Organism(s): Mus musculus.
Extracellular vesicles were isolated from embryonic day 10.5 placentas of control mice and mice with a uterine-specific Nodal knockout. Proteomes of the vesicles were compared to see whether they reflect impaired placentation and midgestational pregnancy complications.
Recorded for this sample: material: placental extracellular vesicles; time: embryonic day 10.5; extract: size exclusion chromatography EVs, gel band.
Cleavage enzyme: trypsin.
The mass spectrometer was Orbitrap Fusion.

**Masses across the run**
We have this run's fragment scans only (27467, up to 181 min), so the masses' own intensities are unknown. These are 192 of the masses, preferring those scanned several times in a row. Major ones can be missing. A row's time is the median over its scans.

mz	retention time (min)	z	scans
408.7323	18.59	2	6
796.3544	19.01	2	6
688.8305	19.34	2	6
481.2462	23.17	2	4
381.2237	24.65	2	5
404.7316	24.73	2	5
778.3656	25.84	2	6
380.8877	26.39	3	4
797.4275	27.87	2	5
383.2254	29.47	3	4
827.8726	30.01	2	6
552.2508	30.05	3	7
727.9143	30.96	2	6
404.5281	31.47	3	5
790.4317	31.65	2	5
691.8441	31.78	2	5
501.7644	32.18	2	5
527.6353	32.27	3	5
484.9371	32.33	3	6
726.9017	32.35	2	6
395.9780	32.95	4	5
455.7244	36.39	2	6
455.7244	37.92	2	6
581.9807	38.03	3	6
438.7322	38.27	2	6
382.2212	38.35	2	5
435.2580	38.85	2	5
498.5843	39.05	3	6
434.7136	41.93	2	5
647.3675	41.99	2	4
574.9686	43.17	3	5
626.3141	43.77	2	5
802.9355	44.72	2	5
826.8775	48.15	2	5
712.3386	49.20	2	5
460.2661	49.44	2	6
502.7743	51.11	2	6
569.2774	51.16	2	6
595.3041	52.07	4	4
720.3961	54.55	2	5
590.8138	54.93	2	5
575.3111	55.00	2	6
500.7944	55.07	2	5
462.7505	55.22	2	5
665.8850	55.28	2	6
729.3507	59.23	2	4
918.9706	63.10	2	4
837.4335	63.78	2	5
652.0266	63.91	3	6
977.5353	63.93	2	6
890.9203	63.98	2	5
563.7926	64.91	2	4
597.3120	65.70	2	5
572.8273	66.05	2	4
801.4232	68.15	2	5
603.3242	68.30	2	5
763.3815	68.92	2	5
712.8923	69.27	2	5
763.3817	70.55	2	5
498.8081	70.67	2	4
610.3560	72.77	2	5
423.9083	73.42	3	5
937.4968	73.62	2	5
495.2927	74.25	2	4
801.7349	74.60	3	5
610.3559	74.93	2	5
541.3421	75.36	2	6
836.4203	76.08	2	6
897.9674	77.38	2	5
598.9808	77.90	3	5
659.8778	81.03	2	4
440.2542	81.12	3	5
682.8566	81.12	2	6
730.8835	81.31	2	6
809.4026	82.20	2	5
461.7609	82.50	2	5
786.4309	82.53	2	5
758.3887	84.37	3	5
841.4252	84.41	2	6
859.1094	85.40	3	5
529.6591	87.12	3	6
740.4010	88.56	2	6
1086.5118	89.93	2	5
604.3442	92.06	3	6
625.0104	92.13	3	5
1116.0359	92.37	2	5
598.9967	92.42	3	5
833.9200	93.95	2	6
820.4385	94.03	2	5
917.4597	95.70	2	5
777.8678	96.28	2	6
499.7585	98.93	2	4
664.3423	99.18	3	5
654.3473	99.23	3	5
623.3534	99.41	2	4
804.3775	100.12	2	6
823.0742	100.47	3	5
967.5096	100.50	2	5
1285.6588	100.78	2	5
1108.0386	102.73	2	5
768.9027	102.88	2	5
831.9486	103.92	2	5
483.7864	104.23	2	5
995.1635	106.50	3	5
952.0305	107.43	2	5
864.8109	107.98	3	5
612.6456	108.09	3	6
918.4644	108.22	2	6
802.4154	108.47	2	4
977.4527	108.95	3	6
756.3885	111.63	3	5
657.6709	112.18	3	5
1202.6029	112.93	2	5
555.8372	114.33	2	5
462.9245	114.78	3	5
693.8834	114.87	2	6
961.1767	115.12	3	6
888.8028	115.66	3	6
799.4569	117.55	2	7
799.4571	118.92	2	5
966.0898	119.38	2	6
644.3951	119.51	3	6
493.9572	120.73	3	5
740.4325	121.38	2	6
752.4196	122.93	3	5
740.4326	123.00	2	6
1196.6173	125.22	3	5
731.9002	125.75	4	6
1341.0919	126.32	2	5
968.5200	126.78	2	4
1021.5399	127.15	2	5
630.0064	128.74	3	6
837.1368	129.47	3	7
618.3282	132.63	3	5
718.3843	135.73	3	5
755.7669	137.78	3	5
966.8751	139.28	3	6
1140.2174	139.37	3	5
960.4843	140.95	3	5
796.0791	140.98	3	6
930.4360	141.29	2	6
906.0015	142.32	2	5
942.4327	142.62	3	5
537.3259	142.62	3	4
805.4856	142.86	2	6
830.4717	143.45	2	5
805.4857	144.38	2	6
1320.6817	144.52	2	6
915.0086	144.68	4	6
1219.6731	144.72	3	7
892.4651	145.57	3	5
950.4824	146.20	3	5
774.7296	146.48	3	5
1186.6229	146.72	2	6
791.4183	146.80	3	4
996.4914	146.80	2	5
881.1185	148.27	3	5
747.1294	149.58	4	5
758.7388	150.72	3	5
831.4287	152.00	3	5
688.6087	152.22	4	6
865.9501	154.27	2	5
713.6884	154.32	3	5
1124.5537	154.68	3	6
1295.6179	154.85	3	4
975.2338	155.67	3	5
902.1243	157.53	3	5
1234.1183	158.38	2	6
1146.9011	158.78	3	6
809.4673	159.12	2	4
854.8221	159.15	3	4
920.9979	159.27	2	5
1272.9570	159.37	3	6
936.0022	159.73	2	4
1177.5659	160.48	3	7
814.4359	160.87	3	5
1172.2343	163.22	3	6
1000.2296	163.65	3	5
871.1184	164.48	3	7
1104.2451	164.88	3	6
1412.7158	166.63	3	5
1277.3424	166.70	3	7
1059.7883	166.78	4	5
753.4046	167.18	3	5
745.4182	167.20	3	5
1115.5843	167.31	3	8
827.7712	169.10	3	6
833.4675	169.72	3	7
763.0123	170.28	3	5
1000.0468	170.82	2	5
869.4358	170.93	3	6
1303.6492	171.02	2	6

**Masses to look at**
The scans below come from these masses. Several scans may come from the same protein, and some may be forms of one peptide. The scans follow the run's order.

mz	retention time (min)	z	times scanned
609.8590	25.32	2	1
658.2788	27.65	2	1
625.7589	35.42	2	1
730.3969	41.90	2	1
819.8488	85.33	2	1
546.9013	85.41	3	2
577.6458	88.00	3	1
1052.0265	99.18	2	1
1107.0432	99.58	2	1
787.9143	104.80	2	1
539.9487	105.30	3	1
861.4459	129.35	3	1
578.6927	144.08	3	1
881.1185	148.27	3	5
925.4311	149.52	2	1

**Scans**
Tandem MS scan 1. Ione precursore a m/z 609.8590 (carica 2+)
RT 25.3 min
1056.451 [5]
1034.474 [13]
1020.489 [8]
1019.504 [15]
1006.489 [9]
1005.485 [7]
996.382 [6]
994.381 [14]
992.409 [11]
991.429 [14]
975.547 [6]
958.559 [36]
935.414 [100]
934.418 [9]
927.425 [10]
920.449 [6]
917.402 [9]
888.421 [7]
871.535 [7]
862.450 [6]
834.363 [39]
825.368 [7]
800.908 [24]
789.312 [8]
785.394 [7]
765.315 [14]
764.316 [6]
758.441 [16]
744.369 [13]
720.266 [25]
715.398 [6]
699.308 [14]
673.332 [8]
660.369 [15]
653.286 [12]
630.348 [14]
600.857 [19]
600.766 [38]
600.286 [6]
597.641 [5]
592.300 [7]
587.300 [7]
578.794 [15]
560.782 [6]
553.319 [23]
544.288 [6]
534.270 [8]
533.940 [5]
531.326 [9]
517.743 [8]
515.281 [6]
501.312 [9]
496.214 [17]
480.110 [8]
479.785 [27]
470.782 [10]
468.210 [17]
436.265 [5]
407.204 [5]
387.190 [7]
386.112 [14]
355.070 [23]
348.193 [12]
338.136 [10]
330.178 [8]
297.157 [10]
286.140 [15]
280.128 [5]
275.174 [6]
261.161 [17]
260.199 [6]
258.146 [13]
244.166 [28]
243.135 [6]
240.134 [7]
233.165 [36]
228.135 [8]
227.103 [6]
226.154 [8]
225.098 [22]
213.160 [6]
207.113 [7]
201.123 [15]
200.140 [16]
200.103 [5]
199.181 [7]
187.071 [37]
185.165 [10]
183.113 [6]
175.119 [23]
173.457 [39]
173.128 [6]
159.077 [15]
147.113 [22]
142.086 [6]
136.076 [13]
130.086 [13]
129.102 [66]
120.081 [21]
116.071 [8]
Peptide call: LFSLKEEKPK 99%
Assignments: y1 = 147.113 | y2 = 244.166 | y4 = 501.312 | y5 = 630.348 | y6 = 758.441 | y7 = 871.535 | y7++ = 436.265 | y8 = 958.559 | y8++ = 479.785 | y9++ = 553.319 | b2 = 261.161 | b3 = 348.193 | b8 = 975.547 | y1-H2O = 129.102 | y1-NH3 = 130.086 | y2-H2O = 226.154 | y8-H2O++ = 470.782 | b3-H2O = 330.178 | a2 = 233.165 | precursor-H2O++ = 600.857 | int. KEE = 387.190 | int. KEEK = 515.281 | immonium F = 120.081

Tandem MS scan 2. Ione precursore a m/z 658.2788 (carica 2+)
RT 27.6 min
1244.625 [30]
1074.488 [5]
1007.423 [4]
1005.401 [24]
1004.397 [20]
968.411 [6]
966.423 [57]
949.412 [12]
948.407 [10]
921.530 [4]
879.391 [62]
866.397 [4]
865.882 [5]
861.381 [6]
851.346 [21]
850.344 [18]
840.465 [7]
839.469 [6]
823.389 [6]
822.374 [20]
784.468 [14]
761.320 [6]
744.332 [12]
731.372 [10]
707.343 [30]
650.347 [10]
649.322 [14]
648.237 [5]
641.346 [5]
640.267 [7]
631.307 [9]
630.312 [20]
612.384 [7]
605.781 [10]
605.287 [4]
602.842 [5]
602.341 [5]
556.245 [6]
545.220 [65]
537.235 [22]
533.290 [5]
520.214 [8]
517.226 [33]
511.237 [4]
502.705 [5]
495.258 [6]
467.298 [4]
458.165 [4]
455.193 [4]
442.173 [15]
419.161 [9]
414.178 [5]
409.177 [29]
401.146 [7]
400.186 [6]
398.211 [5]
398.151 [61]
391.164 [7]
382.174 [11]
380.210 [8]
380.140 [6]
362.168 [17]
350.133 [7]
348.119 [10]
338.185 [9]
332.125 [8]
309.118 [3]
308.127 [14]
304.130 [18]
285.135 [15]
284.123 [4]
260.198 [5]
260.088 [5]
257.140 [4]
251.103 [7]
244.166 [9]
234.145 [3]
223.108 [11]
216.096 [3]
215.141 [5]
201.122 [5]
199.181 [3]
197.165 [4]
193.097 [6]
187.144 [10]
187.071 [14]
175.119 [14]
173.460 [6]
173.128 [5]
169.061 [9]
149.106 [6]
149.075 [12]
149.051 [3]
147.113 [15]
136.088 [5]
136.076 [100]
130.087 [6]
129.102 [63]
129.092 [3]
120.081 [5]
Peptide call: EGYSGDGIQTC[+58.0055]K 90%
Assignments: y1 = 147.113 | y2 = 308.127 | y3 = 409.177 | y4 = 537.235 | y6 = 707.343 | y7 = 822.374 | y8 = 879.391 | y9 = 966.423 | b2 = 187.071 | b3 = 350.133 | y1-H2O = 129.102 | y1-NH3 = 130.087 | y3-H2O = 391.164 | y4-NH3 = 520.214 | y8-H2O = 861.381 | y9-H2O = 948.407 | y10-H2O++ = 556.245 | b2-H2O = 169.061 | b3-H2O = 332.125 | b4-H2O = 419.161 | b7-H2O = 648.237 | b8-H2O = 761.320 | int. SGD = 260.088 | immonium Y = 136.076 | y7 isotope = 823.389

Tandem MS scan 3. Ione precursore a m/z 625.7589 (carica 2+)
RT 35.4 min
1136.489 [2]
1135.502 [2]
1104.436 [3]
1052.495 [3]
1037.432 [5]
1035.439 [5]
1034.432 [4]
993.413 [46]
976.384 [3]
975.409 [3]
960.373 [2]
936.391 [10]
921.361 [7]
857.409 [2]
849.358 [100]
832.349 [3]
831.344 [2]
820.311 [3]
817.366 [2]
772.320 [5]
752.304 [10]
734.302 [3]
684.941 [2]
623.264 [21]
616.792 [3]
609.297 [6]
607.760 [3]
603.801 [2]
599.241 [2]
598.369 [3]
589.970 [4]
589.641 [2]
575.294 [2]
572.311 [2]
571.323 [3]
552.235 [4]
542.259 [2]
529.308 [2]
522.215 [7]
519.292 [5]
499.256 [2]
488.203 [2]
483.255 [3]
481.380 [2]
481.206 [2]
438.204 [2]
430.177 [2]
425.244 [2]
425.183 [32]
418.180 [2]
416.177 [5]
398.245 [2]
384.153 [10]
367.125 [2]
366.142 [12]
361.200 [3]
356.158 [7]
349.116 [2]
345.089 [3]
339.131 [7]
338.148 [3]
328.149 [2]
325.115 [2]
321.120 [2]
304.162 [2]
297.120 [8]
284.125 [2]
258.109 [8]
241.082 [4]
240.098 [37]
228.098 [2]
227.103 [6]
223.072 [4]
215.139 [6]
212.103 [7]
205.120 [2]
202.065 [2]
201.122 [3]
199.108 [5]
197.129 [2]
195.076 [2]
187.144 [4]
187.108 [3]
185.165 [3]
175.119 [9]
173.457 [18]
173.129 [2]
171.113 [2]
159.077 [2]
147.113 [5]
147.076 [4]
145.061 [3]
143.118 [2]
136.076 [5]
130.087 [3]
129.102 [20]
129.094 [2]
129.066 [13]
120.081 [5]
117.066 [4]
Peptide call: EQGSPETC[+58.0055]WR 90%
Assignments: y1 = 175.119 | y2 = 361.200 | y3 = 522.215 | y4 = 623.264 | y5 = 752.304 | y6 = 849.358 | y6++ = 425.183 | y7 = 936.391 | y8 = 993.413 | b2 = 258.109 | y5-H2O = 734.302 | y6-H2O = 831.344 | y6-H2O++ = 416.177 | y8-H2O = 975.409 | y8-NH3 = 976.384 | y8-H2O++ = 488.203 | y9-NH3 = 1104.436 | y9-H2O++ = 552.235 | b2-H2O = 240.098 | b2-NH3 = 241.082 | b3-H2O = 297.120 | b4-H2O = 384.153 | b5-H2O = 481.206 | int. GS-CO = 117.066 | int. GS = 145.061 | int. PE-CO = 199.108 | int. PE = 227.103 | int. PET = 328.149 | y6-H2O isotope = 832.349

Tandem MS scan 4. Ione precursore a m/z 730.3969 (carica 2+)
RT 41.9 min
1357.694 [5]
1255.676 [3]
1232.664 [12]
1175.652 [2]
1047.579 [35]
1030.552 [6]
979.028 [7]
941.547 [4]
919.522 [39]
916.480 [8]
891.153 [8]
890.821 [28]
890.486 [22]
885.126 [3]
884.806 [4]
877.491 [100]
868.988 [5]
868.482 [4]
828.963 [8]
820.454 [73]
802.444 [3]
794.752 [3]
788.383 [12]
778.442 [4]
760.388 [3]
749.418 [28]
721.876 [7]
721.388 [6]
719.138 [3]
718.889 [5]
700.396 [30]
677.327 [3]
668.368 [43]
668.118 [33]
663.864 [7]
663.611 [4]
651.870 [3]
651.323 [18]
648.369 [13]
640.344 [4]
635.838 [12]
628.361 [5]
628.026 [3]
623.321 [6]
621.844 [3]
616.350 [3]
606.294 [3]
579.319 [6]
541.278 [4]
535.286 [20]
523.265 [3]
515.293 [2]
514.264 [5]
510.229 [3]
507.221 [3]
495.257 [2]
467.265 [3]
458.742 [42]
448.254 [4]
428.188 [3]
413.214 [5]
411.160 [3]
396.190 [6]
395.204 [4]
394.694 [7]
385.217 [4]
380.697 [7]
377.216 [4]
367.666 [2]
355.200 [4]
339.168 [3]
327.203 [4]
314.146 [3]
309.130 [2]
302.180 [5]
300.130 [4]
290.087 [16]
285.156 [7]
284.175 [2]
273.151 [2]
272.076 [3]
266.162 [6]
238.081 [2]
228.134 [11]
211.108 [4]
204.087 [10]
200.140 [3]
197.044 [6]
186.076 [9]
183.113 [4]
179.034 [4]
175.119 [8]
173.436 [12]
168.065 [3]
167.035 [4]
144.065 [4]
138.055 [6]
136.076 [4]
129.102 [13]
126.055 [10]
Peptide call: LNGQQVATLSATTR 99%
Assignments: y1 = 175.119 | y3 = 377.216 | y4 = 448.254 | y5 = 535.286 | y6 = 648.369 | y7 = 749.418 | y8 = 820.454 | y9 = 919.522 | y10 = 1047.579 | y11 = 1175.652 | y12 = 1232.664 | b2 = 228.134 | b3 = 285.156 | b4 = 413.214 | b5 = 541.278 | b6 = 640.344 | y8-H2O = 802.444 | y10-NH3 = 1030.552 | y10-H2O++ = 515.293 | y11-H2O++ = 579.319 | b2-NH3 = 211.108 | b4-H2O = 395.204 | b4-NH3 = 396.190 | b5-H2O = 523.265 | b6-NH3 = 623.321 | a2 = 200.140 | a4 = 385.217 | precursor-H2O++ = 721.388 | int. NGQ = 300.130 | int. GQQ = 314.146 | int. NGQQ = 428.188

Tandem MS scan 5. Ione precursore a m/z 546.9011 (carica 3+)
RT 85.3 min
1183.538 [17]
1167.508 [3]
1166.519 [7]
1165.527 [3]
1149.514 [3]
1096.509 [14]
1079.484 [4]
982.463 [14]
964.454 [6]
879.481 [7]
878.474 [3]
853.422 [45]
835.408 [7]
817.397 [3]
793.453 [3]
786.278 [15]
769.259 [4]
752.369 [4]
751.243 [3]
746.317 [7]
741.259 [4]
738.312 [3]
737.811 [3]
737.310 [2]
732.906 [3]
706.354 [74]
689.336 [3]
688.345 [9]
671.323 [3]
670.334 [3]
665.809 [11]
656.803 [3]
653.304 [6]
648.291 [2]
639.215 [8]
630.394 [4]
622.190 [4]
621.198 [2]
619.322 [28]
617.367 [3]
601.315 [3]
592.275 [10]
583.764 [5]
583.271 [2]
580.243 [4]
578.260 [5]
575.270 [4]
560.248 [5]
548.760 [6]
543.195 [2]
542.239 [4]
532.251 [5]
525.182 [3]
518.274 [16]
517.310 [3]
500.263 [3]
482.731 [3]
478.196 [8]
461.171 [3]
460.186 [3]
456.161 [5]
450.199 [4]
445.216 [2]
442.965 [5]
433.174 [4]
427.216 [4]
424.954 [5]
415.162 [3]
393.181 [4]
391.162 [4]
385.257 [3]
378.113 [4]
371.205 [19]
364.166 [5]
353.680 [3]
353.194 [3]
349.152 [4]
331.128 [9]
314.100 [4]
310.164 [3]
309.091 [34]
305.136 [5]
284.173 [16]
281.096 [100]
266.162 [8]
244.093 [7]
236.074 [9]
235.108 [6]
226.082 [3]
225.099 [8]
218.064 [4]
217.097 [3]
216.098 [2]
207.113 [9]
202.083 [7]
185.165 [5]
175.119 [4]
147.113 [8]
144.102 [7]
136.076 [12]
Peptide call: FC[+58.0055]FSNEFSTFSHK 90%
Assignments: y1 = 147.113 | y2 = 284.173 | y3 = 371.205 | y4 = 518.274 | y5 = 619.322 | y5++ = 310.164 | y6 = 706.354 | y6++ = 353.680 | y7 = 853.422 | y7++ = 427.216 | y8 = 982.463 | y9 = 1096.509 | y9++ = 548.760 | y10 = 1183.538 | y10++ = 592.275 | y11++ = 665.809 | y12++ = 746.317 | b2 = 309.091 | b3 = 456.161 | b4 = 543.195 | b6 = 786.278 | y2-H2O = 266.162 | y3-H2O = 353.194 | y4-H2O = 500.263 | y5-H2O = 601.315 | y6-H2O = 688.345 | y7-H2O = 835.408 | y8-H2O = 964.454 | y8-H2O++ = 482.731 | y9-NH3 = 1079.484 | y10-H2O = 1165.527 | y10-NH3 = 1166.519 | y10-H2O++ = 583.271 | y10-NH3++ = 583.764 | y11-H2O++ = 656.803 | y12-H2O++ = 737.310 | b4-H2O = 525.182 | b6-NH3 = 769.259 | a2 = 281.096 | int. SN = 202.083 | int. FS-CO = 207.113 | int. NE-CO = 216.098 | int. FS-H2O = 217.097 | int. SH = 225.099 | int. NE-H2O = 226.082 | int. FS = 235.108 | int. NE = 244.093 | int. SNE = 331.128 | int. FSN = 349.152 | int. NEF = 391.162 | int. FSNE = 478.196 | y6-H2O isotope = 689.336 | y12-H2O++ isotope = 737.811 | y12-H2O++ 2nd isotope = 738.312 | y10-NH3 isotope = 1167.508

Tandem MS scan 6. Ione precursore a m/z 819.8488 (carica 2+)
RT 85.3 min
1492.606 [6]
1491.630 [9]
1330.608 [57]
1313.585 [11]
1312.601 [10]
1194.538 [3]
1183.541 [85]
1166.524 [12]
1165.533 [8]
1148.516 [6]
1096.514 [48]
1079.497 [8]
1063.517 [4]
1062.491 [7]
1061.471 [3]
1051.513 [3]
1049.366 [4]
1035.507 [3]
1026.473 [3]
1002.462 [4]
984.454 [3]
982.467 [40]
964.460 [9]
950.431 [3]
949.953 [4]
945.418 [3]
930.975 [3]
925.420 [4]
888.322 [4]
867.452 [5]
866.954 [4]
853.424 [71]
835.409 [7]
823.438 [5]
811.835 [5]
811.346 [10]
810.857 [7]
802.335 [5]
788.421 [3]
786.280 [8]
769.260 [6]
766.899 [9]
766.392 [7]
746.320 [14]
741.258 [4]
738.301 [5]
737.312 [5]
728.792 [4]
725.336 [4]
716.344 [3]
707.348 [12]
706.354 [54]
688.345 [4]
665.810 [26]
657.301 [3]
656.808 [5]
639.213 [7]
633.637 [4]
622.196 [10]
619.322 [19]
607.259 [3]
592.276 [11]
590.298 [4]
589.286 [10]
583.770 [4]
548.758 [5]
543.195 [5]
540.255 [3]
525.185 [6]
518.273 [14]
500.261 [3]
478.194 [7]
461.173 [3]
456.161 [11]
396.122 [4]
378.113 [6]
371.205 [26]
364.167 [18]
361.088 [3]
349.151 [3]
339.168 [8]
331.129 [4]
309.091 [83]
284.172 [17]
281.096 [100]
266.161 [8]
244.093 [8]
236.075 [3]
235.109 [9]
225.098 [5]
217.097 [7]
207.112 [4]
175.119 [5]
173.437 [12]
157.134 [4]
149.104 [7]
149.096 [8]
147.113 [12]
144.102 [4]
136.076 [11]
Same neutral mass as scan 5, in a different charge state and at about the same time. Shared peaks include scan 5's y7, y8, y9, y9++, y10, y10++, y11++ and y12++.
Peptide call: FC[+58.0055]FSNEFSTFSHK 90%
Assignments: y1 = 147.113 | y2 = 284.172 | y3 = 371.205 | y4 = 518.273 | y5 = 619.322 | y6 = 706.354 | y7 = 853.424 | y8 = 982.467 | y9 = 1096.514 | y9++ = 548.758 | y10 = 1183.541 | y10++ = 592.276 | y11 = 1330.608 | y11++ = 665.810 | y12 = 1491.630 | y12++ = 746.320 | b2 = 309.091 | b3 = 456.161 | b4 = 543.195 | b6 = 786.280 | y2-H2O = 266.161 | y4-H2O = 500.261 | y6-H2O = 688.345 | y7-H2O = 835.409 | y8-H2O = 964.460 | y10-H2O = 1165.533 | y10-NH3 = 1166.524 | y11-H2O = 1312.601 | y11-NH3 = 1313.585 | y11-H2O++ = 656.808 | y11-NH3++ = 657.301 | y12-H2O++ = 737.312 | b4-H2O = 525.185 | b6-NH3 = 769.260 | a2 = 281.096 | precursor-NH3++ = 811.346 | int. FS-CO = 207.112 | int. FS-H2O = 217.097 | int. SH = 225.098 | int. FS = 235.109 | int. NE = 244.093 | int. SNE = 331.129 | int. FSN = 349.151 | int. C[+58.0055]FS-H2O = 378.113 | int. C[+58.0055]FS = 396.122 | int. FSNE = 478.194 | y6 isotope = 707.348 | precursor-NH3++ isotope = 811.835

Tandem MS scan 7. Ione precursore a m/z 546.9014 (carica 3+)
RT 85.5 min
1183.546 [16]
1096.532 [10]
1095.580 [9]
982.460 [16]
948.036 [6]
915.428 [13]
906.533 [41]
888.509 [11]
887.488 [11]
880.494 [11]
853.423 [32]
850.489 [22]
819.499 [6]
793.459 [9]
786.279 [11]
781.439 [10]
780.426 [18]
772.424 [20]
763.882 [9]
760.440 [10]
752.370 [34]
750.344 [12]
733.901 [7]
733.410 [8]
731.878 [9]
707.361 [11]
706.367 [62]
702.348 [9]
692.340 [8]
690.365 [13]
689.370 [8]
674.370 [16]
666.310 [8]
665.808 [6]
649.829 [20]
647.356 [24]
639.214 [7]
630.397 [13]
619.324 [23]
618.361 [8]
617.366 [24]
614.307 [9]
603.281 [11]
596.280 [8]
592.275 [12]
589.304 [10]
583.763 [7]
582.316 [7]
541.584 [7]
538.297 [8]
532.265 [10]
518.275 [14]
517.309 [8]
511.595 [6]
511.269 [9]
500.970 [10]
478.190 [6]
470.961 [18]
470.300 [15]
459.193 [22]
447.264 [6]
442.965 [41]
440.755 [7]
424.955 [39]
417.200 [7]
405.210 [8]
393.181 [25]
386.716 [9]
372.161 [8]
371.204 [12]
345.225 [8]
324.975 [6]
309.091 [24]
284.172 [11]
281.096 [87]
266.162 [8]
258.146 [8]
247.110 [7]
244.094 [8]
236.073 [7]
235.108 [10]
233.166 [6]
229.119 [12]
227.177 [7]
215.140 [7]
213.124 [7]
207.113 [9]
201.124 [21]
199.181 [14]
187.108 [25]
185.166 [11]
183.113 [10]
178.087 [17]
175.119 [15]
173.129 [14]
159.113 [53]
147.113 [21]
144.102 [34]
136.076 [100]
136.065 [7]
The same neutral mass as scan 6, at another charge and at about the same time. The peaks in common include that scan's y3, y4, y5, y7, y8, y10, y10++ and y11++.
Peptide call: FC[+58.0055]FSNEFSTFSHK 90%
Assignments: y1 = 147.113 | y2 = 284.172 | y3 = 371.204 | y4 = 518.275 | y5 = 619.324 | y7 = 853.423 | y8 = 982.460 | y10 = 1183.546 | y10++ = 592.275 | y11++ = 665.808 | b2 = 309.091 | b6 = 786.279 | y2-H2O = 266.162 | y10-NH3++ = 583.763 | a2 = 281.096 | int. FSNE = 478.190 | y11++ isotope = 666.310

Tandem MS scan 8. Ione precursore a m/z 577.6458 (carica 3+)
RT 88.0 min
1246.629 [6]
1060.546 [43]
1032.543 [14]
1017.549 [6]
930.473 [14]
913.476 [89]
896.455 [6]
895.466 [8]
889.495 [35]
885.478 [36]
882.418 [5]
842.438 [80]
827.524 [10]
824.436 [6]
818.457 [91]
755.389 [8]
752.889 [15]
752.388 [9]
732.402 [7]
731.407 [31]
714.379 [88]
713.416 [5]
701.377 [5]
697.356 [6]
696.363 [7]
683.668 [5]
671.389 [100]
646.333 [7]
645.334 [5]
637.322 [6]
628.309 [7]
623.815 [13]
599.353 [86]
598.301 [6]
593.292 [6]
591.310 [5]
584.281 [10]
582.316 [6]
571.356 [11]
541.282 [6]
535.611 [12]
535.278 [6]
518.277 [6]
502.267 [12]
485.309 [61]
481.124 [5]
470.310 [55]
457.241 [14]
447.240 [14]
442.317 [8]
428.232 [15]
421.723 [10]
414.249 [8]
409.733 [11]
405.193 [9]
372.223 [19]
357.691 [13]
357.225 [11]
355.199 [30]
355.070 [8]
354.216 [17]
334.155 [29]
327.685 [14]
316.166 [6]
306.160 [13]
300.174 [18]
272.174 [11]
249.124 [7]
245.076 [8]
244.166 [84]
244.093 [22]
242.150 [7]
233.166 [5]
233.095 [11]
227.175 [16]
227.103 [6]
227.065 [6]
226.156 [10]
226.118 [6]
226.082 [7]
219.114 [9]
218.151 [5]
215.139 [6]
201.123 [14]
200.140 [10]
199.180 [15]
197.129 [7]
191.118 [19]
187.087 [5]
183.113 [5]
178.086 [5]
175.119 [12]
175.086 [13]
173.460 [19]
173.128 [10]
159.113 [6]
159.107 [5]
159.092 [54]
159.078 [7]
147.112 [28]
Peptide call: RLSLEDQAFWLQPK 99%
Assignments: y1 = 147.112 | y2 = 244.166 | y3 = 372.223 | y4 = 485.309 | y5 = 671.389 | y6 = 818.457 | y6++ = 409.733 | y7 = 889.495 | y8 = 1017.549 | b3 = 357.225 | b4 = 470.310 | b5 = 599.353 | b6 = 714.379 | b6++ = 357.691 | b7 = 842.438 | b7++ = 421.723 | b8 = 913.476 | b8++ = 457.241 | b9 = 1060.546 | b10 = 1246.629 | b10++ = 623.815 | y2-H2O = 226.156 | y3-H2O = 354.216 | y3-NH3 = 355.199 | y5-NH3++ = 327.685 | b6-H2O = 696.363 | b6-NH3 = 697.356 | b8-H2O = 895.466 | b8-NH3 = 896.455 | a4 = 442.317 | a5 = 571.356 | a8 = 885.478 | a9 = 1032.543 | int. LS-CO = 173.128 | int. LS-H2O = 183.113 | int. AF-CO = 191.118 | int. LS = 201.123 | int. AF = 219.114 | int. QP = 226.118 | int. ED-H2O = 227.065 | int. LQ = 242.150 | int. DQ = 244.093 | int. ED = 245.076 | int. WL-CO = 272.174 | int. WL = 300.174 | int. FW-CO = 306.160 | int. FW = 334.155 | int. AFW = 405.193 | int. WLQ = 428.232 | int. FWL = 447.240 | int. AFWL = 518.277 | immonium W = 159.092

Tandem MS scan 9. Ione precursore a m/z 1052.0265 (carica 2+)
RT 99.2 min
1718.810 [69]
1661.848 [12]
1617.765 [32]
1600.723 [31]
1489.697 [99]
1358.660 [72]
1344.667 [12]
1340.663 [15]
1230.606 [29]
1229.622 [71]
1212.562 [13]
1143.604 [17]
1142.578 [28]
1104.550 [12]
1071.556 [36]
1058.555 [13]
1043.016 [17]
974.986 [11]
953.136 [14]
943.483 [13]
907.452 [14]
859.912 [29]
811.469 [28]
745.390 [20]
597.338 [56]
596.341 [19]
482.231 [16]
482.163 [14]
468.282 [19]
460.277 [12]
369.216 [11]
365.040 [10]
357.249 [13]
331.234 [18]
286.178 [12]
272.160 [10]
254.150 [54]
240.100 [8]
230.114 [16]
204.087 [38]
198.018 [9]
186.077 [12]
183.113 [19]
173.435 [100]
Peptide call: VTALTQMESAC[+58.0055]VTIHEALK 90%
Assignments: y3 = 331.234 | y4 = 460.277 | y5 = 597.338 | y7 = 811.469 | y9 = 1071.556 | y10 = 1142.578 | y11 = 1229.622 | y12 = 1358.660 | y13 = 1489.697 | y14 = 1617.765 | y15 = 1718.810 | y15++ = 859.912 | b3 = 272.160 | b7 = 745.390 | y12-H2O = 1340.663 | y14-NH3 = 1600.723 | y16-H2O++ = 907.452 | b2-H2O = 183.113 | b3-H2O = 254.150 | b5-H2O = 468.282 | b6-H2O = 596.341 | precursor-H2O++ = 1043.016 | int. TQ = 230.114 | int. TAL = 286.178 | y11 isotope = 1230.606

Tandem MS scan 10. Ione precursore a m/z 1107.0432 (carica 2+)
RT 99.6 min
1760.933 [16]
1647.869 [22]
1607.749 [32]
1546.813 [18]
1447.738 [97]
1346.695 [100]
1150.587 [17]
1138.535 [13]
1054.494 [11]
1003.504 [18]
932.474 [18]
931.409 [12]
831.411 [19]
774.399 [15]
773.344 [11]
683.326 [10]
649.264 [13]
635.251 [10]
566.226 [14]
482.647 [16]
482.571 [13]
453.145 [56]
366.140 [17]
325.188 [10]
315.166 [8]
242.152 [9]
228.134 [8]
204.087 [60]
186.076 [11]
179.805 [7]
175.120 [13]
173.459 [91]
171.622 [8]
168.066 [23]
Peptide call: C[+58.0055]YQITVTPVFATGPGGSESLK 90%
Assignments: y8 = 774.399 | y9 = 831.411 | y10 = 932.474 | y11 = 1003.504 | y12 = 1150.587 | y14 = 1346.695 | y15 = 1447.738 | y16 = 1546.813 | y17 = 1647.869 | y18 = 1760.933 | b3 = 453.145 | b4 = 566.226 | b5-H2O = 649.264 | int. QI = 242.152

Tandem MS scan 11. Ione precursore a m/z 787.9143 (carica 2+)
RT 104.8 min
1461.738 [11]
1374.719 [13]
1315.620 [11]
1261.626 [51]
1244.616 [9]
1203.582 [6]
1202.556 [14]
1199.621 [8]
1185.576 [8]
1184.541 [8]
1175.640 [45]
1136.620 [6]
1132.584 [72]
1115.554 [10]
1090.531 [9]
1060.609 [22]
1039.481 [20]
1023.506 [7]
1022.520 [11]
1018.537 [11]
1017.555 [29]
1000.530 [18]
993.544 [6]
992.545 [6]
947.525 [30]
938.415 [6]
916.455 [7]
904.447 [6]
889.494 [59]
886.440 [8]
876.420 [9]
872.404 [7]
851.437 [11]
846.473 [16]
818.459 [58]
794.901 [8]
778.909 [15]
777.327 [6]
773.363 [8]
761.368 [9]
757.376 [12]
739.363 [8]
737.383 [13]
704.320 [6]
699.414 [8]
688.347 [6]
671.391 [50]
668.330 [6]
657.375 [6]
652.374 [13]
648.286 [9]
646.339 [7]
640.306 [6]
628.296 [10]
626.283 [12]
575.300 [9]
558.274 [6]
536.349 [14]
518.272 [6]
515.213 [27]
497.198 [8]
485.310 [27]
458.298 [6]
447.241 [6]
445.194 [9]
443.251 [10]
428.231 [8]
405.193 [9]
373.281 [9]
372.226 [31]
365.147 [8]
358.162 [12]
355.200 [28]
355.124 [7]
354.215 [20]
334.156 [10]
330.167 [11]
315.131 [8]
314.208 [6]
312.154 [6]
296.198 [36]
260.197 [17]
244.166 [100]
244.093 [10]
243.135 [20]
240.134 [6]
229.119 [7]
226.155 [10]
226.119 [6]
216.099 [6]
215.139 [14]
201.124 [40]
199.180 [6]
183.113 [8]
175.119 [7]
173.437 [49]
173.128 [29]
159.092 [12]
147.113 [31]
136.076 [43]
Relative to scan 8, the neutral mass is about 156.10 Da lighter. The peaks in common include that scan's y1, y2, y3, y4, y5, y6, y7 and y8. Shifted by that mass: scan 8's b3 to 201.124 (b2 here), b4 to 314.208 (b3 here), b5 to 443.251 (b4 here), b6 to 558.274 (b5 here), b8 to 757.376 (b7 here).
Peptide call: LSLEDQAFWLQPK 99%
Assignments: y1 = 147.113 | y2 = 244.166 | y3 = 372.226 | y4 = 485.310 | y5 = 671.391 | y6 = 818.459 | y7 = 889.494 | y8 = 1017.555 | y9 = 1132.584 | y10 = 1261.626 | y11 = 1374.719 | y12 = 1461.738 | b2 = 201.124 | b3 = 314.208 | b4 = 443.251 | b5 = 558.274 | b7 = 757.376 | b8 = 904.447 | b9 = 1090.531 | y2-H2O = 226.155 | y3-H2O = 354.215 | y3-NH3 = 355.200 | y8-NH3 = 1000.530 | y9-NH3 = 1115.554 | y10-NH3 = 1244.616 | b2-H2O = 183.113 | b3-H2O = 296.198 | b6-H2O = 668.330 | b7-H2O = 739.363 | b8-H2O = 886.440 | a2 = 173.128 | precursor-H2O++ = 778.909 | int. LE-CO = 215.139 | int. DQ-CO = 216.099 | int. QP = 226.119 | int. LE = 243.135 | int. DQ = 244.093 | int. SLE-H2O = 312.154 | int. DQA = 315.131 | int. SLE = 330.167 | int. FW = 334.156 | int. LED = 358.162 | int. AFW = 405.193 | int. WLQ = 428.231 | int. SLED = 445.194 | int. FWL = 447.241 | int. AFWL = 518.272 | int. FWLQ = 575.300 | immonium W = 159.092

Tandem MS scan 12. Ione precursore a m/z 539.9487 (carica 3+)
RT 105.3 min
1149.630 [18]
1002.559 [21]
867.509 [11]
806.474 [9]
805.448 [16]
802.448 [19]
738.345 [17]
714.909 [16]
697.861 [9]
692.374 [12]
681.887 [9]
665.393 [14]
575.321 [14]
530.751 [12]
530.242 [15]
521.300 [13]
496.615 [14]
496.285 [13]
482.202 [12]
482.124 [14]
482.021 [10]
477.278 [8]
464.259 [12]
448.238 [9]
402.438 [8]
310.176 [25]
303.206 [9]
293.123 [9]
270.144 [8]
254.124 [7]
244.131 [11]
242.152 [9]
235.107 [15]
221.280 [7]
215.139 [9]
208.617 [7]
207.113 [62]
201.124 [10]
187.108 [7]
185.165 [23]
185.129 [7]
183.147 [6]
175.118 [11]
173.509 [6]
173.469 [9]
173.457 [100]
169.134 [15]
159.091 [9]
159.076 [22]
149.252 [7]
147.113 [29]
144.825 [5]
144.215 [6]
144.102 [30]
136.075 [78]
Peptide call: YASFFSLHLLEYK 99%
Assignments: y1 = 147.113 | y2 = 310.176 | y5 = 665.393 | y6 = 802.448 | y8 = 1002.559 | y9 = 1149.630 | y9++ = 575.321 | y11++ = 692.374 | b2 = 235.107 | a2 = 207.113 | immonium Y = 136.075

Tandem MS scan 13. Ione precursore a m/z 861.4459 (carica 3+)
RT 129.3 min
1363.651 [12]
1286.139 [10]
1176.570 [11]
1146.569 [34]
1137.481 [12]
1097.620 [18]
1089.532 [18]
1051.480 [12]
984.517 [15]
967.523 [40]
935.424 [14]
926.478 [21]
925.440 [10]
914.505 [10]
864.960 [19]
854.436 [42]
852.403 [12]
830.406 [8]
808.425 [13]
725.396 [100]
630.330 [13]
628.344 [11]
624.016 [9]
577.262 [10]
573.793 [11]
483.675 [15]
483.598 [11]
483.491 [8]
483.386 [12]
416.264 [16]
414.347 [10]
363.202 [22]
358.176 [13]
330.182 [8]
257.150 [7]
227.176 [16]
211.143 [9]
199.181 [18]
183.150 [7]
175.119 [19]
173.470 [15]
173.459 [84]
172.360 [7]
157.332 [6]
Peptide call: HLTFEGGLAYGIDQLLEPPDLGAR 90%
Assignments: y1 = 175.119 | y4 = 416.264 | y6 = 628.344 | y7 = 725.396 | y7++ = 363.202 | y8 = 854.436 | y9 = 967.523 | b9 = 926.478 | b10 = 1089.532 | b11 = 1146.569 | b11++ = 573.793 | b12++ = 630.330 | b15++ = 808.425 | b16++ = 864.960 | y5-H2O++ = 257.150 | int. LL-CO = 199.181 | int. LL = 227.176

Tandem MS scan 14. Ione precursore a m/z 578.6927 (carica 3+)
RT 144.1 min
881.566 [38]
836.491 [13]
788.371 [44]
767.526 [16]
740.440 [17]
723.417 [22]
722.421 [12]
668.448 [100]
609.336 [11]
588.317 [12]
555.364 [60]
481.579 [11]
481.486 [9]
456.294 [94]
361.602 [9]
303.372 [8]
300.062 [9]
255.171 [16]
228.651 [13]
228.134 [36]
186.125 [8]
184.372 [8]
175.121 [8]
Peptide call: LNLANTLINVIVPLAR 99%
Assignments: y1 = 175.121 | y4 = 456.294 | y4++ = 228.651 | y5 = 555.364 | y6 = 668.448 | y7 = 767.526 | y8 = 881.566 | b2 = 228.134 | b7 = 740.440 | b6-H2O = 609.336 | b7-H2O = 722.421 | b7-NH3 = 723.417 | b8-NH3 = 836.491

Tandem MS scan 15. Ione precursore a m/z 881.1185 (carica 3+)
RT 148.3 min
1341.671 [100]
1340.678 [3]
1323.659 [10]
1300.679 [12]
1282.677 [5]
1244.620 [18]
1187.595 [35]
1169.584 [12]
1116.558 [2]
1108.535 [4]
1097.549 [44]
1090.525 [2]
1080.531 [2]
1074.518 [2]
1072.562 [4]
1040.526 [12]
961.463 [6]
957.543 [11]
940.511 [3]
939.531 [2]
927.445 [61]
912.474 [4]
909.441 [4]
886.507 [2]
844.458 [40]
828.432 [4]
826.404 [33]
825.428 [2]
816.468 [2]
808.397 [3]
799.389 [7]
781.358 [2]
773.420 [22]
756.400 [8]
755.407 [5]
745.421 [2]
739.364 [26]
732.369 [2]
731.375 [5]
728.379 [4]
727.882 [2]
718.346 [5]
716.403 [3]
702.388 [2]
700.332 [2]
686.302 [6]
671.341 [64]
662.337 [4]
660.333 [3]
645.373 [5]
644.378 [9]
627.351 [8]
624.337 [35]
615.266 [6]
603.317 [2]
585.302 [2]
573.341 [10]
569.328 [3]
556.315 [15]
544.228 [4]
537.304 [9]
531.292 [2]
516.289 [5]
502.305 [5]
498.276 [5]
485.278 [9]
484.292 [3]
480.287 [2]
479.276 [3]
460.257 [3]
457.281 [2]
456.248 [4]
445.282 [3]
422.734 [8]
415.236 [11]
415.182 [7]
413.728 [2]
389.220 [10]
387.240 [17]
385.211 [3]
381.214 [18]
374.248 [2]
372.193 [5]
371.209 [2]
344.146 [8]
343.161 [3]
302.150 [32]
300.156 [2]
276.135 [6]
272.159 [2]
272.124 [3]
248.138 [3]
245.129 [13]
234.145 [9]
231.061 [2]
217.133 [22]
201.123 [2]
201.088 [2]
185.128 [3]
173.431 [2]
Peptide call: unidentified

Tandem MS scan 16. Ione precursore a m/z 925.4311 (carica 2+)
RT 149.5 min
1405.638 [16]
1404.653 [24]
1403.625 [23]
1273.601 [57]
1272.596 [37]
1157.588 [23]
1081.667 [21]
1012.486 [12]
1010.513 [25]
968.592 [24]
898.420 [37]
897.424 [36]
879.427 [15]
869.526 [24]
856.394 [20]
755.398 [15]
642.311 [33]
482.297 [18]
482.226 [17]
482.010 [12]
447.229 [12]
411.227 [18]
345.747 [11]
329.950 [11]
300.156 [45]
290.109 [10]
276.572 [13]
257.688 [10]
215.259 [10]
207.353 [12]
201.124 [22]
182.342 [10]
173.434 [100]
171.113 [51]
Peptide call: GLEFMDFLEDELTYK 99%
Assignments: y3 = 411.227 | y7 = 897.424 | y8 = 1010.513 | y9 = 1157.588 | y10 = 1272.596 | y11 = 1403.625 | b2 = 171.113 | b3 = 300.156 | b4 = 447.229 | y7-H2O = 879.427 | y7 isotope = 898.420 | y10 isotope = 1273.601

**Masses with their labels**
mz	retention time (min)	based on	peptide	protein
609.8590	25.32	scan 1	LFSLKEEKPK	Arl6ip1
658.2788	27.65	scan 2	EGYSGDGIQTC[+58.0055]K	Stab1
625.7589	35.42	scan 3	EQGSPETC[+58.0055]WR	Stab1
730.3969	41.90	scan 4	LNGQQVATLSATTR	Stab1
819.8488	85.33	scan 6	FC[+58.0055]FSNEFSTFSHK	Tmed3
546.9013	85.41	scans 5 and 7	FC[+58.0055]FSNEFSTFSHK	Tmed3
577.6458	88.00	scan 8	RLSLEDQAFWLQPK	Stab1
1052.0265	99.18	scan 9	VTALTQMESAC[+58.0055]VTIHEALK	Tmed3
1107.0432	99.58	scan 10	C[+58.0055]YQITVTPVFATGPGGSESLK	Il6st
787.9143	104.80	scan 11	LSLEDQAFWLQPK	Stab1
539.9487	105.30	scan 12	YASFFSLHLLEYK	Stab1
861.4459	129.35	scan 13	HLTFEGGLAYGIDQLLEPPDLGAR	Stab1
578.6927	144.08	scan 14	LNLANTLINVIVPLAR	Csgalnact1
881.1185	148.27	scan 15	unknown	-
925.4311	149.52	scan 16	GLEFMDFLEDELTYK	Stab1

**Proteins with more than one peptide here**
- Scans 2, 3, 4, 8, 11, 12, 13 and 16: 8 peptides of Stabilin-1 (Stab1, Q8R4Y4). These scans cover residues 1034-1047, 1070-1083, 1529-1540, 1595-1607, 1850-1873, 1902-1911 and 2352-2366 of its 2571 residues.
- Scans 5, 6, 7 and 9: 2 peptides of Transmembrane emp24 domain-containing protein 3 (Tmed3, Q78IS1). These scans cover residues 104-116 and 138-156 of its 221 residues.